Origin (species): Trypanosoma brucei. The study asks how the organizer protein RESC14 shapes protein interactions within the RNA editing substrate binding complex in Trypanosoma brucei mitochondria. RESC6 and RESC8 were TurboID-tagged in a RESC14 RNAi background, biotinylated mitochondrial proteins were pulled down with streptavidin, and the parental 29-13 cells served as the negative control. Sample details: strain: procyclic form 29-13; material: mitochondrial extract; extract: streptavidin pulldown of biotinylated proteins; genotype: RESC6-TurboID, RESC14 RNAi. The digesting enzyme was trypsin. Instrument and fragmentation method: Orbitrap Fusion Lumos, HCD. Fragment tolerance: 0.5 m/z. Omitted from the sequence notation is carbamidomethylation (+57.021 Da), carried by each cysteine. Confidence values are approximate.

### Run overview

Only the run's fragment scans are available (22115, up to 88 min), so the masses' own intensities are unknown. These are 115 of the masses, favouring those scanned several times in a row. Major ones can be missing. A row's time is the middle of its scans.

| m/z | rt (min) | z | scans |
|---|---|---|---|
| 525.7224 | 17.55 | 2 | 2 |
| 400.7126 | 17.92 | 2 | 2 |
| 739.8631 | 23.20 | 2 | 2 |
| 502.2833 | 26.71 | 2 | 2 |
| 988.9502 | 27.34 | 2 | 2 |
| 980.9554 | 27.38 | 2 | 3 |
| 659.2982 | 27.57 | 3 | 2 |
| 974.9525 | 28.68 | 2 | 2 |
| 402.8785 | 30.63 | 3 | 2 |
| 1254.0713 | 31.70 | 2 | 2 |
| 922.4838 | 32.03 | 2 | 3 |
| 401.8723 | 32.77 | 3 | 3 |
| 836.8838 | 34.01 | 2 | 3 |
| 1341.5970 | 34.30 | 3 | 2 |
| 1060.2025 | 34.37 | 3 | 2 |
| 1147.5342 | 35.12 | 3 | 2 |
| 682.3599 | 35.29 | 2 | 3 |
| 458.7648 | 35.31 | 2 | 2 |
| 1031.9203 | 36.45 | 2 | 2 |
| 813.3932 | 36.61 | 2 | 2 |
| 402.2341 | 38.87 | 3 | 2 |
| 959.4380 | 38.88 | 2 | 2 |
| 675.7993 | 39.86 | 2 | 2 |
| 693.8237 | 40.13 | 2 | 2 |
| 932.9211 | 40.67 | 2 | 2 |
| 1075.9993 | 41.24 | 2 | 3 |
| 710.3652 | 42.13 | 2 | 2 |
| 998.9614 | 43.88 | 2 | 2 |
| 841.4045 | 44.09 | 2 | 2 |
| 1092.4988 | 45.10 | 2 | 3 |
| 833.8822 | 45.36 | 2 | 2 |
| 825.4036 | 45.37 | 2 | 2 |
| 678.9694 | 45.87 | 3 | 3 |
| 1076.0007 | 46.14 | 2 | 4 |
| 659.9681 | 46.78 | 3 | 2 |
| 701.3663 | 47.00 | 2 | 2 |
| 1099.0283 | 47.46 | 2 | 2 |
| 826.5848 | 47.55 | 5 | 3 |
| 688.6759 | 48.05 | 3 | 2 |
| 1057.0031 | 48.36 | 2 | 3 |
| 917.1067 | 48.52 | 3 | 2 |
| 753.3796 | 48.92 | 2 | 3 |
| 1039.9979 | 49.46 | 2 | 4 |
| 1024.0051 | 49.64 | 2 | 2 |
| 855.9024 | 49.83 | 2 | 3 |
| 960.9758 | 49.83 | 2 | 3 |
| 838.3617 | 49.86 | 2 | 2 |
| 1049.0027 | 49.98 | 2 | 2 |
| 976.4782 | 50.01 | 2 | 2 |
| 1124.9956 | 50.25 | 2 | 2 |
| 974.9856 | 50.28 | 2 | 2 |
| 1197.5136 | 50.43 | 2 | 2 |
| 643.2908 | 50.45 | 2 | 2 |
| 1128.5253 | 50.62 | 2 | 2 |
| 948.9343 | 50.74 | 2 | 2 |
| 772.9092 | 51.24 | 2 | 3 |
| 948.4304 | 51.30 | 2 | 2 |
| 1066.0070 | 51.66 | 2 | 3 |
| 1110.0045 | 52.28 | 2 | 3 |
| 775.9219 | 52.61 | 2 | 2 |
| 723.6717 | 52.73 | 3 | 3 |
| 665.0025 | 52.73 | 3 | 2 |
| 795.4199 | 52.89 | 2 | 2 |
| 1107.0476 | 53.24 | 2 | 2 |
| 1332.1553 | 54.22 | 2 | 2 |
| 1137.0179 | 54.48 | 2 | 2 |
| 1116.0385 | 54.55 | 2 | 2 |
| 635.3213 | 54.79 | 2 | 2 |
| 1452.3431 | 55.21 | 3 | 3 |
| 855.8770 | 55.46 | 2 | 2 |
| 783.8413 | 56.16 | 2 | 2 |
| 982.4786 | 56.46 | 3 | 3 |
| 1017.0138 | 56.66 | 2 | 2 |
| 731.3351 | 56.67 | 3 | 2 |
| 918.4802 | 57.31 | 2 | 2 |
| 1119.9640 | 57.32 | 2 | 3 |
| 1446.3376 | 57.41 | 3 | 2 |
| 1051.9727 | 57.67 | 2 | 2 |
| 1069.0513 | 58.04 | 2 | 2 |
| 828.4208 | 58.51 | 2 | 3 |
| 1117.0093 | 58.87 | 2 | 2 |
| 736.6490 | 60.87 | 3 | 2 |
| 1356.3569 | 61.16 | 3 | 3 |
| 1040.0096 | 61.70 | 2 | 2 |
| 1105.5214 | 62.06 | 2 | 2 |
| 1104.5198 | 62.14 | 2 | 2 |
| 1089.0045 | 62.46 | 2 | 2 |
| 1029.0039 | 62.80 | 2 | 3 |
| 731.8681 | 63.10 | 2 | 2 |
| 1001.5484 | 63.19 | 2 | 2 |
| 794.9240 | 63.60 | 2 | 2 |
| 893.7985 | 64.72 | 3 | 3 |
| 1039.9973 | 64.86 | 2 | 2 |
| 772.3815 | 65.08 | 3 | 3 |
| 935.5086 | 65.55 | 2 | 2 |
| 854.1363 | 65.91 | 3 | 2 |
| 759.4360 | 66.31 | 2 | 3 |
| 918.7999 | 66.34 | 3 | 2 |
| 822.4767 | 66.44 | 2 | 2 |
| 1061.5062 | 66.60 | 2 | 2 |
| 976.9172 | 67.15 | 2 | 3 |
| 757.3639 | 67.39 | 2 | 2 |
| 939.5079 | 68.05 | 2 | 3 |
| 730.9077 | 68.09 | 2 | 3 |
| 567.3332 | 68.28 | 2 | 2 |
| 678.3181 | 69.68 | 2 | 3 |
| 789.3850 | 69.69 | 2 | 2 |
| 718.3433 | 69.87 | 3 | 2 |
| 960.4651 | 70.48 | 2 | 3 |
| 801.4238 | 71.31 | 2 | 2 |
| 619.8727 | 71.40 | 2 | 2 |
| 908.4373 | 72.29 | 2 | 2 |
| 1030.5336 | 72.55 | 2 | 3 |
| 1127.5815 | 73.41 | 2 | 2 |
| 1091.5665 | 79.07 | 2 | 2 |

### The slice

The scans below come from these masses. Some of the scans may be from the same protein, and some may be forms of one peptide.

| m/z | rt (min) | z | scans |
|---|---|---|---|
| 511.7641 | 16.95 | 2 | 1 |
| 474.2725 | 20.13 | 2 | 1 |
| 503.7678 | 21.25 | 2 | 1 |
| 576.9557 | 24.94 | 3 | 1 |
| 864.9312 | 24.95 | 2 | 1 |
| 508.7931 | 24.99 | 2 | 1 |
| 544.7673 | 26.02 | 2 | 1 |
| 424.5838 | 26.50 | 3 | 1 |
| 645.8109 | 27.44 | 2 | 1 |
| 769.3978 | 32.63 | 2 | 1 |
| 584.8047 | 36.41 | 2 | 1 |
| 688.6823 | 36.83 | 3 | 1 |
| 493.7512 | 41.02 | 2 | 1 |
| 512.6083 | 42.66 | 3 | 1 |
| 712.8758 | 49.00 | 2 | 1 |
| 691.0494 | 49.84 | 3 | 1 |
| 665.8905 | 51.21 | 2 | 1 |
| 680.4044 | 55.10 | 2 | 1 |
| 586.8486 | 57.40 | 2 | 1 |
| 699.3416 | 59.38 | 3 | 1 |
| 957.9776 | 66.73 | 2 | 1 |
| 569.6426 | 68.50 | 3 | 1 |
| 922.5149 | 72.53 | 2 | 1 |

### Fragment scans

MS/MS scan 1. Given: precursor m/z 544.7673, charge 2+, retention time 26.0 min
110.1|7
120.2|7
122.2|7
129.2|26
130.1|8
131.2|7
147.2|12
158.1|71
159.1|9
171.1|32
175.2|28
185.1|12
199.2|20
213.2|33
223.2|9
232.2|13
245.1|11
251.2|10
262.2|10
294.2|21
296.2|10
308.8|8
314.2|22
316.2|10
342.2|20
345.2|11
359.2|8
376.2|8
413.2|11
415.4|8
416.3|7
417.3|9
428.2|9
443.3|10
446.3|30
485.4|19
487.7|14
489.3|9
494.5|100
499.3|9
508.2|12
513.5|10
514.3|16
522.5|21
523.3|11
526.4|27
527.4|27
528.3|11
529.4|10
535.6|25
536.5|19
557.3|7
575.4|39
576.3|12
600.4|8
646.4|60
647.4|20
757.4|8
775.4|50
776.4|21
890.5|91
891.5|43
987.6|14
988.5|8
Rank 1: TPDEAETIGR (high)
Assignments:
| m/z | ion |
|---|---|
| 175.2 | y1 +R |
| 232.2 | y2 +G |
| 345.2 | y3 +I |
| 446.3 | y4 +T |
| 575.4 | y5 +E |
| 646.4 | y6 +A |
| 775.4 | y7 +E |
| 890.5 | y8 +D |
| 987.6 | y9 +P |
| 494.5 | y9²⁺ |
| 199.2 | b2 +TP |
| 314.2 | b3 +D |
| 443.3 | b4 +E |
| 514.3 | b5 +A |
| 158.1 | y1-NH3 |
| 557.3 | y5-H2O |
| 757.4 | y7-H2O |
| 296.2 | b3-H2O |
| 171.1 | a2 |
| 576.3 | y5+i |
| 647.4 | y6+i |
| 776.4 | y7+i |
| 891.5 | y8+i |
| 988.5 | y9+i |

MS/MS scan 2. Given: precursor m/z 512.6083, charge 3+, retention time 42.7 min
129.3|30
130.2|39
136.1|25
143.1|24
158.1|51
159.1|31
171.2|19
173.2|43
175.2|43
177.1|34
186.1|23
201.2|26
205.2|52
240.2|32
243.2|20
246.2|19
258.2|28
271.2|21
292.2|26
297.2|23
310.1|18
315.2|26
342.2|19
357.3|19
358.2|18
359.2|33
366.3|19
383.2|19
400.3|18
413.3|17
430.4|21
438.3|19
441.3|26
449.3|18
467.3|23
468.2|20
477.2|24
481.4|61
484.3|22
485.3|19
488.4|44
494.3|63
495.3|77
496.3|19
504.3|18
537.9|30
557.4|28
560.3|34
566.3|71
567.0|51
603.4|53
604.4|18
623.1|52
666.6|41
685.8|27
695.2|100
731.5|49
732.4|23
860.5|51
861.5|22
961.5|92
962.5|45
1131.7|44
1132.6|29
Rank 1: FGSLGLTEKDEALR (high)
Assignments:
| m/z | ion |
|---|---|
| 175.2 | y1 +R |
| 359.2 | y3 +AL |
| 488.4 | y4 +E |
| 603.4 | y5 +D |
| 731.5 | y6 +K |
| 366.3 | y6²⁺ |
| 860.5 | y7 +E |
| 961.5 | y8 +T |
| 481.4 | y8²⁺ |
| 537.9 | y9²⁺ +L |
| 1131.7 | y10 +G |
| 566.3 | y10²⁺ |
| 623.1 | y11²⁺ +L |
| 666.6 | y12²⁺ +S |
| 695.2 | y13²⁺ +G |
| 205.2 | b2 +FG |
| 292.2 | b3 +S |
| 467.3 | b9²⁺ |
| 271.2 | y2-NH3 |
| 177.1 | a2 |
| 557.4 | y10-H2O²⁺ or b6-H2O |
| 604.4 | y5+i |
| 732.4 | y6+i |
| 861.5 | y7+i |
| 962.5 | y8+i |
| 1132.6 | y10+i |

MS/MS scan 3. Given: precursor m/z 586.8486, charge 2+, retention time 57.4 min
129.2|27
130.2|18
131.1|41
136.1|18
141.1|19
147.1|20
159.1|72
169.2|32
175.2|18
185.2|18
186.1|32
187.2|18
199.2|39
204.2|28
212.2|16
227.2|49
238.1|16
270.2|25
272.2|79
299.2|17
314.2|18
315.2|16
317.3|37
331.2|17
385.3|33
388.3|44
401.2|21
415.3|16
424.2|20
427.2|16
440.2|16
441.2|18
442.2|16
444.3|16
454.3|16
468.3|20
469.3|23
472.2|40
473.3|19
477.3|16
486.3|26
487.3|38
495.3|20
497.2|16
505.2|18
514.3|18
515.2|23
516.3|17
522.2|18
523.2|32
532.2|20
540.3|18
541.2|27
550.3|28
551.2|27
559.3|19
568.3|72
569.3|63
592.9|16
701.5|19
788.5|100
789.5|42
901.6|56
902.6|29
Rank 1: SALLSDVVALGK (high)
Assignments:
| m/z | ion |
|---|---|
| 147.1 | y1 +K |
| 204.2 | y2 +G |
| 317.3 | y3 +L |
| 388.3 | y4 +A |
| 487.3 | y5 +V |
| 701.5 | y7 +DV |
| 788.5 | y8 +S |
| 901.6 | y9 +L |
| 159.1 | b2 +SA |
| 272.2 | b3 +L |
| 385.3 | b4 +L |
| 472.2 | b5 +S |
| 129.2 | y1-H2O |
| 186.1 | y2-H2O |
| 299.2 | y3-H2O |
| 141.1 | b2-H2O |
| 454.3 | b5-H2O |
| 131.1 | a2 |
| 444.3 | a5 |
| 789.5 | y8+i |
| 902.6 | y9+i |

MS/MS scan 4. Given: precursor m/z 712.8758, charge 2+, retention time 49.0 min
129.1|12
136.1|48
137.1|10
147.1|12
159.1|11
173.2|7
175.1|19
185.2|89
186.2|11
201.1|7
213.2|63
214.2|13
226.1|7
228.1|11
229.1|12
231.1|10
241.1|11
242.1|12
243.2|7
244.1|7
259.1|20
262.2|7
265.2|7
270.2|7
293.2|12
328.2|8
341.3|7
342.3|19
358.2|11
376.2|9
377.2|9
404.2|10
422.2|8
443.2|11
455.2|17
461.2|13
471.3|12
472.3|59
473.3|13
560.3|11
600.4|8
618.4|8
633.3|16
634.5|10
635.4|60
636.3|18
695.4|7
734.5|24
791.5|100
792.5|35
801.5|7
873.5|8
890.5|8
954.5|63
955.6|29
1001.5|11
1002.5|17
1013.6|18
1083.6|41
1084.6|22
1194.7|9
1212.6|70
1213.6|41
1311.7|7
Rank 1: LVEEYGVYPSLR (high)
Assignments:
| m/z | ion |
|---|---|
| 175.1 | y1 +R |
| 472.3 | y4 +PSL |
| 635.4 | y5 +Y |
| 734.5 | y6 +V |
| 791.5 | y7 +G |
| 954.5 | y8 +Y |
| 1083.6 | y9 +E |
| 1212.6 | y10 +E |
| 1311.7 | y11 +V |
| 213.2 | b2 +LV |
| 342.3 | b3 +E |
| 471.3 | b4 +E |
| 270.2 | y2-H2O |
| 358.2 | y3-NH3 |
| 455.2 | y4-NH3 |
| 618.4 | y5-NH3 |
| 1194.7 | y10-H2O |
| 185.2 | a2 |
| 443.2 | a4 |
| 136.1 | Imm-Y |
| 473.3 | y4+i |
| 636.3 | y5+i |
| 792.5 | y7+i |
| 955.6 | y8+i |
| 1084.6 | y9+i |
| 1213.6 | y10+i |

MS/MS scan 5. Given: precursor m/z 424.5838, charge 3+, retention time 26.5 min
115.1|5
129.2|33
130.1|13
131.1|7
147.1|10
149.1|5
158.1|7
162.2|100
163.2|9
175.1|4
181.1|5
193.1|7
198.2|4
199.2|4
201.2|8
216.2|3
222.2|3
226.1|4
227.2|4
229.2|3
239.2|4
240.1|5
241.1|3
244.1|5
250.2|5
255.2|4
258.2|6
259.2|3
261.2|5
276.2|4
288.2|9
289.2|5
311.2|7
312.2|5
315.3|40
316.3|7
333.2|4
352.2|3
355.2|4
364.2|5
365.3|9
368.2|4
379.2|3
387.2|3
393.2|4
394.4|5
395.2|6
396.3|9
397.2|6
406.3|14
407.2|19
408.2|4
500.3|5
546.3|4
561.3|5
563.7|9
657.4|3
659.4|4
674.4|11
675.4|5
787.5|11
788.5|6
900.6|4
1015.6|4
Rank 1: KQDILLREEK (high)
Assignments:
| m/z | ion |
|---|---|
| 147.1 | y1 +K |
| 276.2 | y2 +E |
| 561.3 | y4 +RE |
| 674.4 | y5 +L |
| 787.5 | y6 +L |
| 394.4 | y6²⁺ |
| 900.6 | y7 +I |
| 1015.6 | y8 +D |
| 258.2 | y2-H2O |
| 387.2 | y3-H2O |
| 239.2 | b2-H2O |
| 240.1 | b2-NH3 |
| 355.2 | b3-NH3 |
| 229.2 | a2 |
| 129.2 | y1-H2O or b2²⁺ |
| 563.7 | b9²⁺ or y9-H2O²⁺ |
| 675.4 | y5+i |
| 788.5 | y6+i |

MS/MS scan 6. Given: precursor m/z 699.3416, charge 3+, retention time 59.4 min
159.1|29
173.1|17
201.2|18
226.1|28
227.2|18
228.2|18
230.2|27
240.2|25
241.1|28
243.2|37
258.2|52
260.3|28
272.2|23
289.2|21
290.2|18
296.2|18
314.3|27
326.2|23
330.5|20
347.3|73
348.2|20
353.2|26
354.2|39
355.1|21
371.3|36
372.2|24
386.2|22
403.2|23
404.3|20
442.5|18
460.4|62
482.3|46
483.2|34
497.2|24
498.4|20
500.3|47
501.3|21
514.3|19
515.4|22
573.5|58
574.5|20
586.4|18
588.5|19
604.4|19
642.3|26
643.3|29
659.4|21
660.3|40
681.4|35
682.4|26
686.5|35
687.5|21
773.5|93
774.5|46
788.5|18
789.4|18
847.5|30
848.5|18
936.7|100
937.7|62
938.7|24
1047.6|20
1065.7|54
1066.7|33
Rank 1: QEIECQN[Deamidated]QEYSLLLSIK (very low); else QEIECQ[Deamidated]NQEYSLLLSIK (very low); else QEIECQNQ[Deamidated]EYSLLLSIK (very low); else QEIECQNQEYSLLLSIK selected as M+1 (very low)
Assignments (top candidate):
| m/z | ion |
|---|---|
| 260.3 | y2 +IK |
| 347.3 | y3 +S |
| 460.4 | y4 +L |
| 573.5 | y5 +L |
| 686.5 | y6 +L |
| 773.5 | y7 +S |
| 936.7 | y8 +Y |
| 1065.7 | y9 +E |
| 258.2 | b2 +QE |
| 371.3 | b3 +I |
| 500.3 | b4 +E |
| 660.3 | b5 +C |
| 788.5 | b6 +Q |
| 588.5 | y10-H2O²⁺ |
| 240.2 | b2-H2O |
| 353.2 | b3-H2O |
| 354.2 | b3-NH3 |
| 482.3 | b4-H2O |
| 642.3 | b5-H2O |
| 643.3 | b5-NH3 |
| 230.2 | a2 |
| 501.3 | b4+i |
| 574.5 | y5+i |
| 774.5 | y7+i |
| 937.7 | y8+i |
| 1066.7 | y9+i |

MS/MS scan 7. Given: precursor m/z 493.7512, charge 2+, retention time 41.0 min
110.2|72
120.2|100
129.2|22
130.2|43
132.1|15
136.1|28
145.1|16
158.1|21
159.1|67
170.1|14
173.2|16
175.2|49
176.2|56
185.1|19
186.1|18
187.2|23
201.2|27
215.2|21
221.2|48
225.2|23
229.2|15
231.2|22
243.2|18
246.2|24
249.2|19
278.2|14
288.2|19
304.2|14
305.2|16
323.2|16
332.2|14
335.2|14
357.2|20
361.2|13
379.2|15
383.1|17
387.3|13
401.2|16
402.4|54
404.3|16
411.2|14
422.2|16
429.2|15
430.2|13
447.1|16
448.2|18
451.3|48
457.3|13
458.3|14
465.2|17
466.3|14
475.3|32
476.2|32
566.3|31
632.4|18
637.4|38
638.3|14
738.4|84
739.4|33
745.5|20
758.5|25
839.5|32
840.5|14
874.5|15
Rank 1: FTTADYLR (high)
Assignments:
| m/z | ion |
|---|---|
| 175.2 | y1 +R |
| 288.2 | y2 +L |
| 451.3 | y3 +Y |
| 566.3 | y4 +D |
| 637.4 | y5 +A |
| 738.4 | y6 +T |
| 839.5 | y7 +T |
| 249.2 | b2 +FT |
| 158.1 | y1-NH3 |
| 231.2 | b2-H2O |
| 332.2 | b3-H2O |
| 221.2 | a2 |
| 136.1 | Imm-Y |
| 638.3 | y5+i |
| 739.4 | y6+i |
| 840.5 | y7+i |

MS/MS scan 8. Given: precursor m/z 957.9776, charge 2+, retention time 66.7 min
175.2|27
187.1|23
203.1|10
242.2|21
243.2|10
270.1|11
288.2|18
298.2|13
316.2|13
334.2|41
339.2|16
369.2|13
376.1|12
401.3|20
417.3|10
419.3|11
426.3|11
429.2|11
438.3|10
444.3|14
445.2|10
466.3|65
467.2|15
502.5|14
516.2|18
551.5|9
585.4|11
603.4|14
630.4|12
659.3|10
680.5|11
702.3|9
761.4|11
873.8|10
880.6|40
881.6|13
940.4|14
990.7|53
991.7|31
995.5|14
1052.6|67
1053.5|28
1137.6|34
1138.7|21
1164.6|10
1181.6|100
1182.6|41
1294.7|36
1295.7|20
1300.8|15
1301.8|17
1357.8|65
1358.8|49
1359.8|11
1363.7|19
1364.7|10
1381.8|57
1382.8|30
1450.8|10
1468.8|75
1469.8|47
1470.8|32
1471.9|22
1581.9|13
Rank 1: EGFLSSIEGDSYQTLIR (high)
Assignments:
| m/z | ion |
|---|---|
| 175.2 | y1 +R |
| 288.2 | y2 +I |
| 401.3 | y3 +L |
| 502.5 | y4 +T |
| 630.4 | y5 +Q |
| 880.6 | y7 +SY |
| 995.5 | y8 +D |
| 1052.6 | y9 +G |
| 1181.6 | y10 +E |
| 1294.7 | y11 +I |
| 1381.8 | y12 +S |
| 1468.8 | y13 +S |
| 1581.9 | y14 +L |
| 187.1 | b2 +EG |
| 334.2 | b3 +F |
| 1164.6 | y10-NH3 |
| 1363.7 | y12-H2O |
| 1450.8 | y13-H2O |
| 316.2 | b3-H2O |
| 429.2 | b4-H2O |
| 516.2 | b5-H2O |
| 603.4 | b6-H2O |
| 419.3 | a4 |
| 881.6 | y7+i |
| 1053.5 | y9+i |
| 1182.6 | y10+i |
| 1295.7 | y11+i |
| 1382.8 | y12+i |
| 1469.8 | y13+i |

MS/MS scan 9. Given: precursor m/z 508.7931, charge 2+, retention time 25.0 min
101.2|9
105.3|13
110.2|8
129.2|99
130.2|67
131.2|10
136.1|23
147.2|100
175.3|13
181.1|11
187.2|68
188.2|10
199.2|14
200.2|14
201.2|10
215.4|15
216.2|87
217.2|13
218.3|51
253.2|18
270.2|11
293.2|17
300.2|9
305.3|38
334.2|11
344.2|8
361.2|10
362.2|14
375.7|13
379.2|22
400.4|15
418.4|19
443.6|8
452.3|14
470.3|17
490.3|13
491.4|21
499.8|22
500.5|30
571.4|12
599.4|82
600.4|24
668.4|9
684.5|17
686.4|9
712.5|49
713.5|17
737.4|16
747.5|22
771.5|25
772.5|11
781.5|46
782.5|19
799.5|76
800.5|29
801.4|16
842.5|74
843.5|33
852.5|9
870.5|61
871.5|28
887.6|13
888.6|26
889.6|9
Rank 1: LRAEELSAK (high)
Assignments:
| m/z | ion |
|---|---|
| 147.2 | y1 +K |
| 218.3 | y2 +A |
| 305.3 | y3 +S |
| 418.4 | y4 +L |
| 747.5 | y7 +AEE |
| 270.2 | b2 +LR |
| 470.3 | b4 +AE |
| 599.4 | b5 +E |
| 712.5 | b6 +L |
| 799.5 | b7 +S |
| 870.5 | b8 +A |
| 129.2 | y1-H2O |
| 200.2 | y2-H2O |
| 253.2 | b2-NH3 |
| 781.5 | b7-H2O |
| 852.5 | b8-H2O |
| 400.4 | y4-H2O or b7²⁺ |
| 452.3 | b4-H2O or y8²⁺ |
| 499.8 | prec-H2O²⁺ |
| 600.4 | b5+i |
| 713.5 | b6+i |
| 800.5 | b7+i |
| 871.5 | b8+i |

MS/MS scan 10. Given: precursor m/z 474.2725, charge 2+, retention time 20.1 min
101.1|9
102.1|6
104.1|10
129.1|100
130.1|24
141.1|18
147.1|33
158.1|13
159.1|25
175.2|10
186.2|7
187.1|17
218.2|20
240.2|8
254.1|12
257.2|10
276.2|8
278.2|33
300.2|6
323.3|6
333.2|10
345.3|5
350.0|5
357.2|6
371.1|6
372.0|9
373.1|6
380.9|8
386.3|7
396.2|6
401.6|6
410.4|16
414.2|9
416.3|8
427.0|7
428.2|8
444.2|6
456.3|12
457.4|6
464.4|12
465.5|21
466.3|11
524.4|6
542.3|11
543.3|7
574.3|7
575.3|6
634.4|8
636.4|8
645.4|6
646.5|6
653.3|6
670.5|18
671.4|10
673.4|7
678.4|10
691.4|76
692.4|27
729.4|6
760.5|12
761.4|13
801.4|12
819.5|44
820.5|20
Rank 1: KKGGLGEMK (high)
Assignments:
| m/z | ion |
|---|---|
| 147.1 | y1 +K |
| 278.2 | y2 +M |
| 464.4 | y4 +GE |
| 634.4 | y6 +GL |
| 691.4 | y7 +G |
| 819.5 | y8 +K |
| 410.4 | y8²⁺ |
| 257.2 | b2 +KK |
| 670.5 | b7 |
| 801.4 | b8 +M |
| 129.1 | y1-H2O |
| 673.4 | y7-H2O |
| 240.2 | b2-NH3 |
| 524.4 | b6-NH3 |
| 653.3 | b7-NH3 |
| 101.1 | a1 |
| 456.3 | a5 |
| 465.5 | prec-H2O²⁺ |
| 104.1 | Imm-M |
| 671.4 | b7+i |
| 692.4 | y7+i |
| 820.5 | y8+i |

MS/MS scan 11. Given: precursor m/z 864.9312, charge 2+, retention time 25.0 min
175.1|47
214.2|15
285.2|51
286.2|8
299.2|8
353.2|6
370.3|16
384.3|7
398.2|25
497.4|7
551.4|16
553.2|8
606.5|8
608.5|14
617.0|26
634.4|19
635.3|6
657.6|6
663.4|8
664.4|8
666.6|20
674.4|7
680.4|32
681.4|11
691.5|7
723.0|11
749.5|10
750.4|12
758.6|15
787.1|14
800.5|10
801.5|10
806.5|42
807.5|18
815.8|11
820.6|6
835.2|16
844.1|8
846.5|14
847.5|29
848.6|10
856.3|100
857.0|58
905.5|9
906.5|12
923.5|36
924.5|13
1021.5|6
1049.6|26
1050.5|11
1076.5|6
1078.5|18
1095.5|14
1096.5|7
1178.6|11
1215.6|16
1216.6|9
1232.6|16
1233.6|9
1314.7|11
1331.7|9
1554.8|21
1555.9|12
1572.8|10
Rank 1: VNAIVHGDQDEYGRR (fairly high)
Assignments:
| m/z | ion |
|---|---|
| 175.1 | y1 +R |
| 551.4 | y4 +YGR |
| 680.4 | y5 +E |
| 923.5 | y7 +QD |
| 1095.5 | y9 +GD |
| 1232.6 | y10 +H |
| 617.0 | y10²⁺ |
| 1331.7 | y11 +V |
| 666.6 | y11²⁺ |
| 723.0 | y12²⁺ +I |
| 758.6 | y13²⁺ +A |
| 815.8 | y14²⁺ +N |
| 214.2 | b2 +VN |
| 285.2 | b3 +A |
| 398.2 | b4 +I |
| 497.4 | b5 +V |
| 634.4 | b6 +H |
| 691.5 | b7 +G |
| 806.5 | b8 +D |
| 1049.6 | b10 +QD |
| 1178.6 | b11 +E |
| 1554.8 | b14 +YGR |
| 905.5 | y7-H2O |
| 1021.5 | y8-NH3 |
| 1078.5 | y9-NH3 |
| 1215.6 | y10-NH3 |
| 1314.7 | y11-NH3 |
| 657.6 | y11-H2O²⁺ |
| 749.5 | y13-H2O²⁺ |
| 674.4 | b7-NH3 |
| 606.5 | a6 |
| 370.3 | a4 or y3-H2O |
| 906.5 | a9 or y7-NH3 |
| 856.3 | prec-H2O²⁺ |
| 635.3 | b6+i |
| 681.4 | y5+i |
| 807.5 | b8+i |
| 924.5 | y7+i |
| 1050.5 | b10+i |
| 1096.5 | y9+i |
| 1216.6 | y10-NH3+i |
| 1233.6 | y10+i |
| 1555.9 | b14+i |

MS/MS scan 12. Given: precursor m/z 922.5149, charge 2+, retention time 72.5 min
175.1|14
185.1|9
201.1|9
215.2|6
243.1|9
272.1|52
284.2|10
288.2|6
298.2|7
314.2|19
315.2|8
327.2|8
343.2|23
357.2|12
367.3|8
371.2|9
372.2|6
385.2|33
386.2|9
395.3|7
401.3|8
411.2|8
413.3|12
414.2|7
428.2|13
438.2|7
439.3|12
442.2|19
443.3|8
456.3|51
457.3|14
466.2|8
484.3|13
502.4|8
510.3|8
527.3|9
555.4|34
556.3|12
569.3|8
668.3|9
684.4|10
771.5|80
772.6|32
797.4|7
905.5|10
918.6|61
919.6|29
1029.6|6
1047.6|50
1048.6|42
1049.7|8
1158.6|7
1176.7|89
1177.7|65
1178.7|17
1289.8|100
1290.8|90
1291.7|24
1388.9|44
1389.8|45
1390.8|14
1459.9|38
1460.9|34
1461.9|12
Rank 1: AAEIAVLEEFPTATIIR (high)
Assignments:
| m/z | ion |
|---|---|
| 175.1 | y1 +R |
| 288.2 | y2 +I |
| 401.3 | y3 +I |
| 502.4 | y4 +T |
| 771.5 | y7 +PTA |
| 918.6 | y8 +F |
| 1047.6 | y9 +E |
| 1176.7 | y10 +E |
| 1289.8 | y11 +L |
| 1388.9 | y12 +V |
| 1459.9 | y13 +A |
| 272.1 | b3 +AAE |
| 385.2 | b4 +I |
| 456.3 | b5 +A |
| 555.4 | b6 +V |
| 668.3 | b7 +L |
| 797.4 | b8 +E |
| 484.3 | y4-H2O |
| 1029.6 | y9-H2O |
| 1158.6 | y10-H2O |
| 367.3 | b4-H2O |
| 438.2 | b5-H2O |
| 439.3 | b5-NH3 |
| 357.2 | a4 |
| 428.2 | a5 |
| 527.3 | a6 |
| 386.2 | b4+i |
| 457.3 | b5+i |
| 556.3 | b6+i |
| 772.6 | y7+i |
| 919.6 | y8+i |
| 1048.6 | y9+i |
| 1177.7 | y10+i |
| 1290.8 | y11+i |
| 1389.8 | y12+i |
| 1460.9 | y13+i |

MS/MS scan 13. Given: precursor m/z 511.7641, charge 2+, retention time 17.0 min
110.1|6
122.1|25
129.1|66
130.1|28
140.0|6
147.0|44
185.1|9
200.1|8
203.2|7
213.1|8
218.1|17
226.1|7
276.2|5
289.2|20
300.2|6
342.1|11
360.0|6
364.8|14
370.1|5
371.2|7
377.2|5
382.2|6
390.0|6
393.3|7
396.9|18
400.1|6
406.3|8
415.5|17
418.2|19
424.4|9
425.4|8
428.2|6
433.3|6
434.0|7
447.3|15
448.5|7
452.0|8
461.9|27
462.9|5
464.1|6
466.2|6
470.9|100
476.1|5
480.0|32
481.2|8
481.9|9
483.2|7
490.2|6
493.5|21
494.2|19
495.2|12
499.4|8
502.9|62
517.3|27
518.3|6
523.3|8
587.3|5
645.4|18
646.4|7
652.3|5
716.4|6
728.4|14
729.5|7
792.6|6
Rank 1: ETM[Oxidation]KVEAAK (high)
Assignments:
| m/z | ion |
|---|---|
| 147.0 | y1 +K |
| 218.1 | y2 +A |
| 289.2 | y3 +A |
| 418.2 | y4 +E |
| 517.3 | y5 +V |
| 645.4 | y6 +K |
| 792.6 | y7 +M[Oxidation] |
| 396.9 | y7²⁺ |
| 447.3 | y8²⁺ +T |
| 129.1 | y1-H2O |
| 200.1 | y2-H2O |
| 400.1 | y4-H2O |
| 499.4 | y5-H2O |
| 213.1 | b2-H2O |
| 587.3 | b5-H2O |
| 716.4 | b6-H2O |
| 203.2 | a2 |
| 502.9 | prec-H2O²⁺ |
| 518.3 | y5+i |
| 646.4 | y6+i |

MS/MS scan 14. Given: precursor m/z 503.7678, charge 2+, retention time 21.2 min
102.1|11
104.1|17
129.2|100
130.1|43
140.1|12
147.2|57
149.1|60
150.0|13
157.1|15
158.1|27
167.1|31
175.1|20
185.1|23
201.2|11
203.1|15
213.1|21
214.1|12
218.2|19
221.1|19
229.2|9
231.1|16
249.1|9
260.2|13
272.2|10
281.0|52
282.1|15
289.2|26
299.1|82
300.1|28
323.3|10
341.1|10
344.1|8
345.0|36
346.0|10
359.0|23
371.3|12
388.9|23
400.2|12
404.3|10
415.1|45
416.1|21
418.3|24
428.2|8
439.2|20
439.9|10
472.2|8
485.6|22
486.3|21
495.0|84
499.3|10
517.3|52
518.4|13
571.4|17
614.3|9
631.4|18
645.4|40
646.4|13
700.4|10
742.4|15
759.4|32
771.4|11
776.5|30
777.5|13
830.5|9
Against scan 13, the neutral mass is about 15.99 Da lighter. The peaks in common include that scan's y1, y2, y3, y4, y5 and y6. Shifted by that mass, divided by the ion's charge: that scan's y7 to 776.5, y7²⁺ to 388.9, y8²⁺ to 439.2.
Rank 1: ETMKVEAAK (high)
Assignments:
| m/z | ion |
|---|---|
| 147.2 | y1 +K |
| 218.2 | y2 +A |
| 289.2 | y3 +A |
| 418.3 | y4 +E |
| 517.3 | y5 +V |
| 645.4 | y6 +K |
| 323.3 | y6²⁺ |
| 776.5 | y7 +M |
| 388.9 | y7²⁺ |
| 439.2 | y8²⁺ +T |
| 231.1 | b2 +ET |
| 129.2 | y1-H2O |
| 272.2 | y3-NH3 |
| 499.3 | y5-H2O |
| 213.1 | b2-H2O |
| 344.1 | b3-H2O |
| 472.2 | b4-H2O |
| 571.4 | b5-H2O |
| 700.4 | b6-H2O |
| 771.4 | b7-H2O |
| 102.1 | a1 |
| 203.1 | a2 |
| 495.0 | prec-H2O²⁺ |
| 104.1 | Imm-M |
| 518.4 | y5+i |
| 646.4 | y6+i |
| 777.5 | y7+i |

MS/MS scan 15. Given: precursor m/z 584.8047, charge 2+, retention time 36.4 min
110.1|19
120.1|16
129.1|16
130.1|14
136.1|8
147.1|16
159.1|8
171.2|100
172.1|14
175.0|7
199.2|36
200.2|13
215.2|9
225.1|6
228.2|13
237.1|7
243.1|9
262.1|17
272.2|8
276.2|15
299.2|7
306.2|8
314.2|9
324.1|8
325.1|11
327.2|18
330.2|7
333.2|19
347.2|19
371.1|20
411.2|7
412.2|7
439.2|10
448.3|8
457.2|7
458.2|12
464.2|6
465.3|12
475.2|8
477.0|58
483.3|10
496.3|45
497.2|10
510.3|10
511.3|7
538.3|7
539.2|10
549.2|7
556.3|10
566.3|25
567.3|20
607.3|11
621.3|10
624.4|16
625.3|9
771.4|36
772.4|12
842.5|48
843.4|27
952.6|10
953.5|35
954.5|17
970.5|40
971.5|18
Rank 1: VVQAFQYADK (high)
Assignments:
| m/z | ion |
|---|---|
| 147.1 | y1 +K |
| 262.1 | y2 +D |
| 333.2 | y3 +A |
| 496.3 | y4 +Y |
| 624.4 | y5 +Q |
| 771.4 | y6 +F |
| 842.5 | y7 +A |
| 970.5 | y8 +Q |
| 199.2 | b2 +VV |
| 327.2 | b3 +Q |
| 129.1 | y1-H2O |
| 607.3 | y5-NH3 |
| 477.0 | y8-H2O²⁺ |
| 171.2 | a2 |
| 299.2 | a3 |
| 120.1 | Imm-F |
| 136.1 | Imm-Y |
| 497.2 | y4+i |
| 625.3 | y5+i |
| 772.4 | y6+i |
| 843.4 | y7+i |
| 971.5 | y8+i |

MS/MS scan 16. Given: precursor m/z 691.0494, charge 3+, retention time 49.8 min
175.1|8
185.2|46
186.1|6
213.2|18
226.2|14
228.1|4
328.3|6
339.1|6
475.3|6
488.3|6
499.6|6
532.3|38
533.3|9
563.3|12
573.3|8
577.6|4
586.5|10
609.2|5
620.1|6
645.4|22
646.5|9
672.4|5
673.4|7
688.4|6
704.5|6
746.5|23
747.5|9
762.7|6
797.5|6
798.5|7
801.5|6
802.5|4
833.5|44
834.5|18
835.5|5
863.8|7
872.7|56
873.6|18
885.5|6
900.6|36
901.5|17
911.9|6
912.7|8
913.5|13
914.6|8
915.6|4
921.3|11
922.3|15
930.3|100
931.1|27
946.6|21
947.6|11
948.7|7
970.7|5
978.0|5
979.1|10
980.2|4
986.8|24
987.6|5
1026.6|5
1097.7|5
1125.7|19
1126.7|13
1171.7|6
Rank 1: VLDGYRPVPQLSTLGNSVR (high)
Assignments:
| m/z | ion |
|---|---|
| 175.1 | y1 +R |
| 475.3 | y4 +NSV |
| 532.3 | y5 +G |
| 645.4 | y6 +L |
| 746.5 | y7 +T |
| 833.5 | y8 +S |
| 946.6 | y9 +L |
| 1171.7 | y11 +PQ |
| 586.5 | y11²⁺ |
| 762.7 | y14²⁺ +RPV |
| 872.7 | y16²⁺ +GY |
| 930.3 | y17²⁺ +D |
| 986.8 | y18²⁺ +L |
| 213.2 | b2 +VL |
| 328.3 | b3 +D |
| 704.5 | b6 +GYR |
| 801.5 | b7 +P |
| 900.6 | b8 +V |
| 499.6 | b9²⁺ +P |
| 1125.7 | b10 +Q |
| 620.1 | b11²⁺ +L |
| 185.2 | a2 |
| 563.3 | b10²⁺ or y15³⁺ |
| 533.3 | y5+i |
| 646.5 | y6+i |
| 747.5 | y7+i |
| 834.5 | y8+i |
| 901.5 | b8+i |
| 947.6 | y9+i |
| 1126.7 | b10+i |

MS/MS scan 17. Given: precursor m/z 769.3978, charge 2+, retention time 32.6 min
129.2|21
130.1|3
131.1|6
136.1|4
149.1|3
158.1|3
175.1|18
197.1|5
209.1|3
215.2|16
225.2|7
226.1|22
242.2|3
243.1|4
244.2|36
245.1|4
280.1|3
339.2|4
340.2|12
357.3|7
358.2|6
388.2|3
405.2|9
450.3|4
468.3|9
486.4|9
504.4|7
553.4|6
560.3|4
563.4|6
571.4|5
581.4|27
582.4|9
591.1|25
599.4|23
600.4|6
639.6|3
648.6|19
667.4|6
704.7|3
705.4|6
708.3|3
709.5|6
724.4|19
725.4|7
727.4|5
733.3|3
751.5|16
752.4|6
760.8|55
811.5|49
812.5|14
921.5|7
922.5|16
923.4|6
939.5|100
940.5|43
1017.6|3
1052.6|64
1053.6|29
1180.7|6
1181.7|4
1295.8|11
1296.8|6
Rank 1: ELDKIQSGYVTER (high)
Assignments:
| m/z | ion |
|---|---|
| 175.1 | y1 +R |
| 405.2 | y3 +TE |
| 504.4 | y4 +V |
| 667.4 | y5 +Y |
| 724.4 | y6 +G |
| 811.5 | y7 +S |
| 939.5 | y8 +Q |
| 1052.6 | y9 +I |
| 1180.7 | y10 +K |
| 591.1 | y10²⁺ |
| 1295.8 | y11 +D |
| 648.6 | y11²⁺ |
| 243.1 | b2 +EL |
| 358.2 | b3 +D |
| 486.4 | b4 +K |
| 599.4 | b5 +I |
| 727.4 | b6 +Q |
| 158.1 | y1-NH3 |
| 388.2 | y3-NH3 |
| 921.5 | y8-H2O |
| 922.5 | y8-NH3 |
| 225.2 | b2-H2O |
| 226.1 | b2-NH3 |
| 340.2 | b3-H2O |
| 468.3 | b4-H2O |
| 581.4 | b5-H2O |
| 709.5 | b6-H2O |
| 1017.6 | b9-NH3 |
| 215.2 | a2 |
| 571.4 | a5 |
| 760.8 | prec-H2O²⁺ |
| 136.1 | Imm-Y |
| 600.4 | b5+i |
| 725.4 | y6+i |
| 812.5 | y7+i |
| 923.4 | y8-NH3+i |
| 940.5 | y8+i |
| 1053.6 | y9+i |
| 1181.7 | y10+i |
| 1296.8 | y11+i |

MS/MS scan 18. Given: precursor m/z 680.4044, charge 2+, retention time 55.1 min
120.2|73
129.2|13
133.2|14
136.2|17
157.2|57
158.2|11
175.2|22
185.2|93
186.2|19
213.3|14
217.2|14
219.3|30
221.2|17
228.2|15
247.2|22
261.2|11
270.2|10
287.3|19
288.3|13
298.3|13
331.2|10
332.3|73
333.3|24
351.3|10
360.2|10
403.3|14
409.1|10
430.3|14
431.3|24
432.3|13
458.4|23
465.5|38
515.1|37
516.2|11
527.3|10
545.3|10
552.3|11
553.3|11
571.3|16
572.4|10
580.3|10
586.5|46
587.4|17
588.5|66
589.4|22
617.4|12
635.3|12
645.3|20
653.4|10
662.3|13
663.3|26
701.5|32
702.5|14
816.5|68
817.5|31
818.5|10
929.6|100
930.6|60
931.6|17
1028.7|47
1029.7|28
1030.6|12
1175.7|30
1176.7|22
Rank 1: ALFVIDDKGILR (high)
Assignments:
| m/z | ion |
|---|---|
| 175.2 | y1 +R |
| 288.3 | y2 +L |
| 458.4 | y4 +GI |
| 586.5 | y5 +K |
| 701.5 | y6 +D |
| 351.3 | y6²⁺ |
| 816.5 | y7 +D |
| 929.6 | y8 +I |
| 465.5 | y8²⁺ |
| 1028.7 | y9 +V |
| 515.1 | y9²⁺ |
| 1175.7 | y10 +F |
| 588.5 | y10²⁺ |
| 185.2 | b2 +AL |
| 332.3 | b3 +F |
| 431.3 | b4 +V |
| 270.2 | y2-H2O |
| 157.2 | a2 |
| 403.3 | a4 |
| 120.2 | Imm-F |
| 587.4 | y5+i |
| 702.5 | y6+i |
| 817.5 | y7+i |
| 930.6 | y8+i |
| 1029.7 | y9+i |
| 1176.7 | y10+i |

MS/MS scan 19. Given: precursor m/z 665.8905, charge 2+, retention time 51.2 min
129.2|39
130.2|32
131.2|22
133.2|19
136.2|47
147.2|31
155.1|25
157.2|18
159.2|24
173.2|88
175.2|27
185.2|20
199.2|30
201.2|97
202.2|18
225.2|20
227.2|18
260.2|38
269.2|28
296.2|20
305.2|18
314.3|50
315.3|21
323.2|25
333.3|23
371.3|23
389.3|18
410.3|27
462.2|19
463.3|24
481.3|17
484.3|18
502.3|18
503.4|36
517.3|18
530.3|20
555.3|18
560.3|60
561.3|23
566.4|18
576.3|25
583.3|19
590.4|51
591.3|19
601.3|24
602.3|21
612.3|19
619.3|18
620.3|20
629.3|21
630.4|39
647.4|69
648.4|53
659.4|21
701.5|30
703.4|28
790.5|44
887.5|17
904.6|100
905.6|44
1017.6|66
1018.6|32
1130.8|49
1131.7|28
Rank 1: TVLLNSLSAVGTR (high)
Assignments:
| m/z | ion |
|---|---|
| 175.2 | y1 +R |
| 333.3 | y3 +GT |
| 503.4 | y5 +AV |
| 590.4 | y6 +S |
| 703.4 | y7 +L |
| 790.5 | y8 +S |
| 904.6 | y9 +N |
| 1017.6 | y10 +L |
| 1130.8 | y11 +L |
| 201.2 | b2 +TV |
| 314.3 | b3 +L |
| 157.2 | y1-H2O |
| 887.5 | y9-NH3 |
| 296.2 | b3-H2O |
| 173.2 | a2 |
| 591.3 | y6+i |
| 905.6 | y9+i |
| 1018.6 | y10+i |
| 1131.7 | y11+i |

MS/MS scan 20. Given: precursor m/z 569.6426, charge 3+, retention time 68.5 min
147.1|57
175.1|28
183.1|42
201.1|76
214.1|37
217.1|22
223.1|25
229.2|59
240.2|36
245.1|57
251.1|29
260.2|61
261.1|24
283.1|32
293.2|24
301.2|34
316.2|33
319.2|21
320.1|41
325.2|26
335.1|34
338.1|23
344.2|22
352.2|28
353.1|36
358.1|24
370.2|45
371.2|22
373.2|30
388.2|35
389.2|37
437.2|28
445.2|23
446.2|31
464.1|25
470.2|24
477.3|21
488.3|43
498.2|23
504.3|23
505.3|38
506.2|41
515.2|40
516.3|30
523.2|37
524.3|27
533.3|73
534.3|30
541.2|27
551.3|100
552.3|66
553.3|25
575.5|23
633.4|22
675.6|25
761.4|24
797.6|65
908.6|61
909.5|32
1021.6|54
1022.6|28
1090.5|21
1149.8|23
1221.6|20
Rank 1: IDEAEKLFQEMILK (high)
Assignments:
| m/z | ion |
|---|---|
| 147.1 | y1 +K |
| 260.2 | y2 +L |
| 373.2 | y3 +I |
| 504.3 | y4 +M |
| 633.4 | y5 +E |
| 761.4 | y6 +Q |
| 908.6 | y7 +F |
| 1021.6 | y8 +L |
| 1149.8 | y9 +K |
| 575.5 | y9²⁺ |
| 675.6 | y11²⁺ +AE |
| 797.6 | y13²⁺ +DE |
| 229.2 | b2 +ID |
| 358.1 | b3 +E |
| 201.1 | a2 |
| 909.5 | y7+i |
| 1022.6 | y8+i |

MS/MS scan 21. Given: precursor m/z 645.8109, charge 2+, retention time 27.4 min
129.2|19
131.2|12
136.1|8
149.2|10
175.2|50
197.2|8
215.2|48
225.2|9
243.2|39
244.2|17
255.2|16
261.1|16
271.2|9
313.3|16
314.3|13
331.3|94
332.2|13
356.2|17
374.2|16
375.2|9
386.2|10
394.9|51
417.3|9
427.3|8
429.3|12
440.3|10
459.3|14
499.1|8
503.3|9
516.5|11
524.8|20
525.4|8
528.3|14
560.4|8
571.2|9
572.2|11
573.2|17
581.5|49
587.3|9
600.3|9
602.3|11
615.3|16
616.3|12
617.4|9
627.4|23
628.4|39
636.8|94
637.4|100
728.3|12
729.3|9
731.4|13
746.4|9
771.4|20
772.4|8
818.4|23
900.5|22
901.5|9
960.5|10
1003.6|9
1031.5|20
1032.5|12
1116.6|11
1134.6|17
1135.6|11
Rank 1: ELMENEVDRR (high)
Assignments:
| m/z | ion |
|---|---|
| 175.2 | y1 +R |
| 331.3 | y2 +R |
| 394.9 | y6²⁺ |
| 459.3 | y7²⁺ +E |
| 524.8 | y8²⁺ +M |
| 581.5 | y9²⁺ +L |
| 243.2 | b2 +EL |
| 374.2 | b3 +M |
| 503.3 | b4 +E |
| 746.4 | b6 +NE |
| 960.5 | b8 +VD |
| 1116.6 | b9 +R |
| 313.3 | y2-H2O |
| 429.3 | y3-NH3 |
| 528.3 | y4-NH3 |
| 771.4 | y6-NH3 |
| 900.5 | y7-NH3 |
| 1031.5 | y8-NH3 |
| 225.2 | b2-H2O |
| 356.2 | b3-H2O |
| 600.3 | b5-NH3 |
| 728.3 | b6-H2O |
| 215.2 | a2 |
| 636.8 | prec-H2O²⁺ |
| 772.4 | y6-NH3+i |
| 901.5 | y7-NH3+i |
| 1032.5 | y8-NH3+i |

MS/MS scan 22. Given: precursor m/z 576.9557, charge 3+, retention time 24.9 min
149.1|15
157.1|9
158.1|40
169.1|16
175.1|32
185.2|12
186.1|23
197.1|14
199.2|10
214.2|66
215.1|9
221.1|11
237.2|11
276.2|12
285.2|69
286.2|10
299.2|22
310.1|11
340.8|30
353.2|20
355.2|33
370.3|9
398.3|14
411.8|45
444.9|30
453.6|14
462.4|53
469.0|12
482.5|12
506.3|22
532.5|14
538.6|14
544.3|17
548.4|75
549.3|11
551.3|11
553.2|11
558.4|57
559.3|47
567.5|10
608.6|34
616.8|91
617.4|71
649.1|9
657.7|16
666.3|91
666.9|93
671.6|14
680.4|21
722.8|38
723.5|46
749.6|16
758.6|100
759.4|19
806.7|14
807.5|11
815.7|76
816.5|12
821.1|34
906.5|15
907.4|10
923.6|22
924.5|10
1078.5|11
The same neutral mass as scan 11, in a different charge state and at about the same time. Shared peaks include scan 11's y4, y5, y7, y10²⁺, y11²⁺, y12²⁺, y13²⁺ and y14²⁺.
Rank 1: VNAIVHGDQDEYGRR (high)
Assignments:
| m/z | ion |
|---|---|
| 175.1 | y1 +R |
| 551.3 | y4 +YGR |
| 276.2 | y4²⁺ |
| 680.4 | y5 +E |
| 923.6 | y7 +QD |
| 462.4 | y7²⁺ |
| 548.4 | y9²⁺ +GD |
| 616.8 | y10²⁺ +H |
| 411.8 | y10³⁺ |
| 666.3 | y11²⁺ +V |
| 444.9 | y11³⁺ |
| 722.8 | y12²⁺ +I |
| 482.5 | y12³⁺ |
| 758.6 | y13²⁺ +A |
| 815.7 | y14²⁺ +N |
| 544.3 | y14³⁺ |
| 214.2 | b2 +VN |
| 285.2 | b3 +A |
| 398.3 | b4 +I |
| 671.6 | b12²⁺ |
| 157.1 | y1-H2O |
| 197.1 | b2-NH3 |
| 186.1 | a2 |
| 370.3 | y3-H2O or a4 |
| 924.5 | y7+i |

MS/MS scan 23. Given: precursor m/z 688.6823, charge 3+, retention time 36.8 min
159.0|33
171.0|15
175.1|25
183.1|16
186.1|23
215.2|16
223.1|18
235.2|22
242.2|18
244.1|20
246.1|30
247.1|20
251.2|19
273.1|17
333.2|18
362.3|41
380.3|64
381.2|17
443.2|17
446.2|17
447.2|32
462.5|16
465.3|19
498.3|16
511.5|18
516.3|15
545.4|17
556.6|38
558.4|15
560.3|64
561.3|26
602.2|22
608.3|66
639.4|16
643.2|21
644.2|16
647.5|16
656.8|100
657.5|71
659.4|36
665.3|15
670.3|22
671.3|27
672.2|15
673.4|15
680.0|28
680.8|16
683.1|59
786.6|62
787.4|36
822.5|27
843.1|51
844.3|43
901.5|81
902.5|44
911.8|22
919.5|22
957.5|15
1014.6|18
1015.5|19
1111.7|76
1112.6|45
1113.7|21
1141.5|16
Rank 1: ELHIGCDKPLGGNANEIAR (high)
Assignments:
| m/z | ion |
|---|---|
| 175.1 | y1 +R |
| 246.1 | y2 +A |
| 602.2 | y5 +NEI |
| 673.4 | y6 +A |
| 901.5 | y9 +GGN |
| 1014.6 | y10 +L |
| 1111.7 | y11 +P |
| 556.6 | y11²⁺ |
| 786.6 | y15²⁺ |
| 843.1 | y16²⁺ +I |
| 911.8 | y17²⁺ +H |
| 608.3 | y17³⁺ |
| 380.3 | b3 +ELH |
| 639.4 | b12²⁺ |
| 362.3 | b3-H2O |
| 215.2 | a2 |
| 381.2 | b3+i |
| 902.5 | y9+i |
| 1112.6 | y11+i |

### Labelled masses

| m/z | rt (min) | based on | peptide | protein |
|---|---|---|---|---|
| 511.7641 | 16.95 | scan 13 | ETM[Oxidation]KVEAAK | Tb08.26N11.460 |
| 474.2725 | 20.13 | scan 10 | KKGGLGEMK | Tb08.26N11.460 |
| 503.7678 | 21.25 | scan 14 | ETMKVEAAK | Tb08.26N11.460 |
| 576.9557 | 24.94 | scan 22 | VNAIVHGDQDEYGRR | Tb07.28B13.550 |
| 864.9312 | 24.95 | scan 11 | VNAIVHGDQDEYGRR | Tb07.28B13.550 |
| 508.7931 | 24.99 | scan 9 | LRAEELSAK | PROP1-like PPR domain-containing protein (Q4GYS4) |
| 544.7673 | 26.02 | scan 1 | TPDEAETIGR | PROP1-like PPR domain-containing protein (Q4GYS4) |
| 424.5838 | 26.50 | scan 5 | KQDILLREEK | Tb07.28B13.550 |
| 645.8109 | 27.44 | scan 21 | ELMENEVDRR | Tb07.28B13.550 |
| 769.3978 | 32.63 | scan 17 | ELDKIQSGYVTER | Tb07.28B13.550 |
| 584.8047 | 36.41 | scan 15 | VVQAFQYADK | Tb08.26N11.460 |
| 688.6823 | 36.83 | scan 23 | ELHIGCDKPLGGNANEIAR | Tb07.28B13.550 |
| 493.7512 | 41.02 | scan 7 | FTTADYLR | Uncharacterized protein (Q38CX2) |
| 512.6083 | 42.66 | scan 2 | FGSLGLTEKDEALR | Tb07.28B13.550 |
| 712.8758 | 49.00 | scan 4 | LVEEYGVYPSLR | Tb07.28B13.550 |
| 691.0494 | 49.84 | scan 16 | VLDGYRPVPQLSTLGNSVR | PROP1-like PPR domain-containing protein (Q4GYS4) |
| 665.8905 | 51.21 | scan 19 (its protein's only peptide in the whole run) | TVLLNSLSAVGTR | Tb08.28F14.260 (rests on one peptide) |
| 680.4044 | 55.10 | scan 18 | ALFVIDDKGILR | Tb08.26N11.460 |
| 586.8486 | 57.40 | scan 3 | SALLSDVVALGK | Uncharacterized protein (Q586Y6) |
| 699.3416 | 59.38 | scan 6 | QEIECQN[Deamidated]QEYSLLLSIK (modification uncertain) | KRT9 of Homo sapiens (or a close relative), a contaminant |
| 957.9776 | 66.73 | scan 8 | EGFLSSIEGDSYQTLIR | Uncharacterized protein (Q586Y6) |
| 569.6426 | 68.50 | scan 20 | IDEAEKLFQEMILK | PROP1-like PPR domain-containing protein (Q4GYS4) |
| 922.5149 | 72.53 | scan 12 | AAEIAVLEEFPTATIIR | Uncharacterized protein (Q38CX2) |

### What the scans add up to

- Scans 1, 9, 16 and 20: 4 peptides of PROP1-like PPR domain-containing protein (TB927.1.2990, Q4GYS4). These scans cover residues 164-172, 502-511, 549-562 and 798-816 of its 1024 residues.
- Scans 2, 4, 5, 11, 17, 21, 22 and 23: 7 peptides of Uncharacterized protein (Tb07.28B13.550, Q57WG6). These scans cover residues 62-71, 75-106, 128-137, 177-188, 217-230 and 404-418 of its 482 residues.
- Scans 3 and 8: 2 peptides of Uncharacterized protein (Tb06.26G9.1160, Q586Y6). These scans cover residues 50-61 and 302-318 of its 551 residues.
- Scans 7 and 12: 2 peptides of Uncharacterized protein (Tb09.244.2620, Q38CX2). These scans cover residues 174-190 and 259-266 of its 373 residues.
- Scans 10, 13, 14, 15 and 18: 4 peptides of thioredoxin-dependent peroxiredoxin (Tb08.26N11.460, D6XKT6). These scans cover residues 122-130, 158-169, 188-197 and 211-219 of its 226 residues.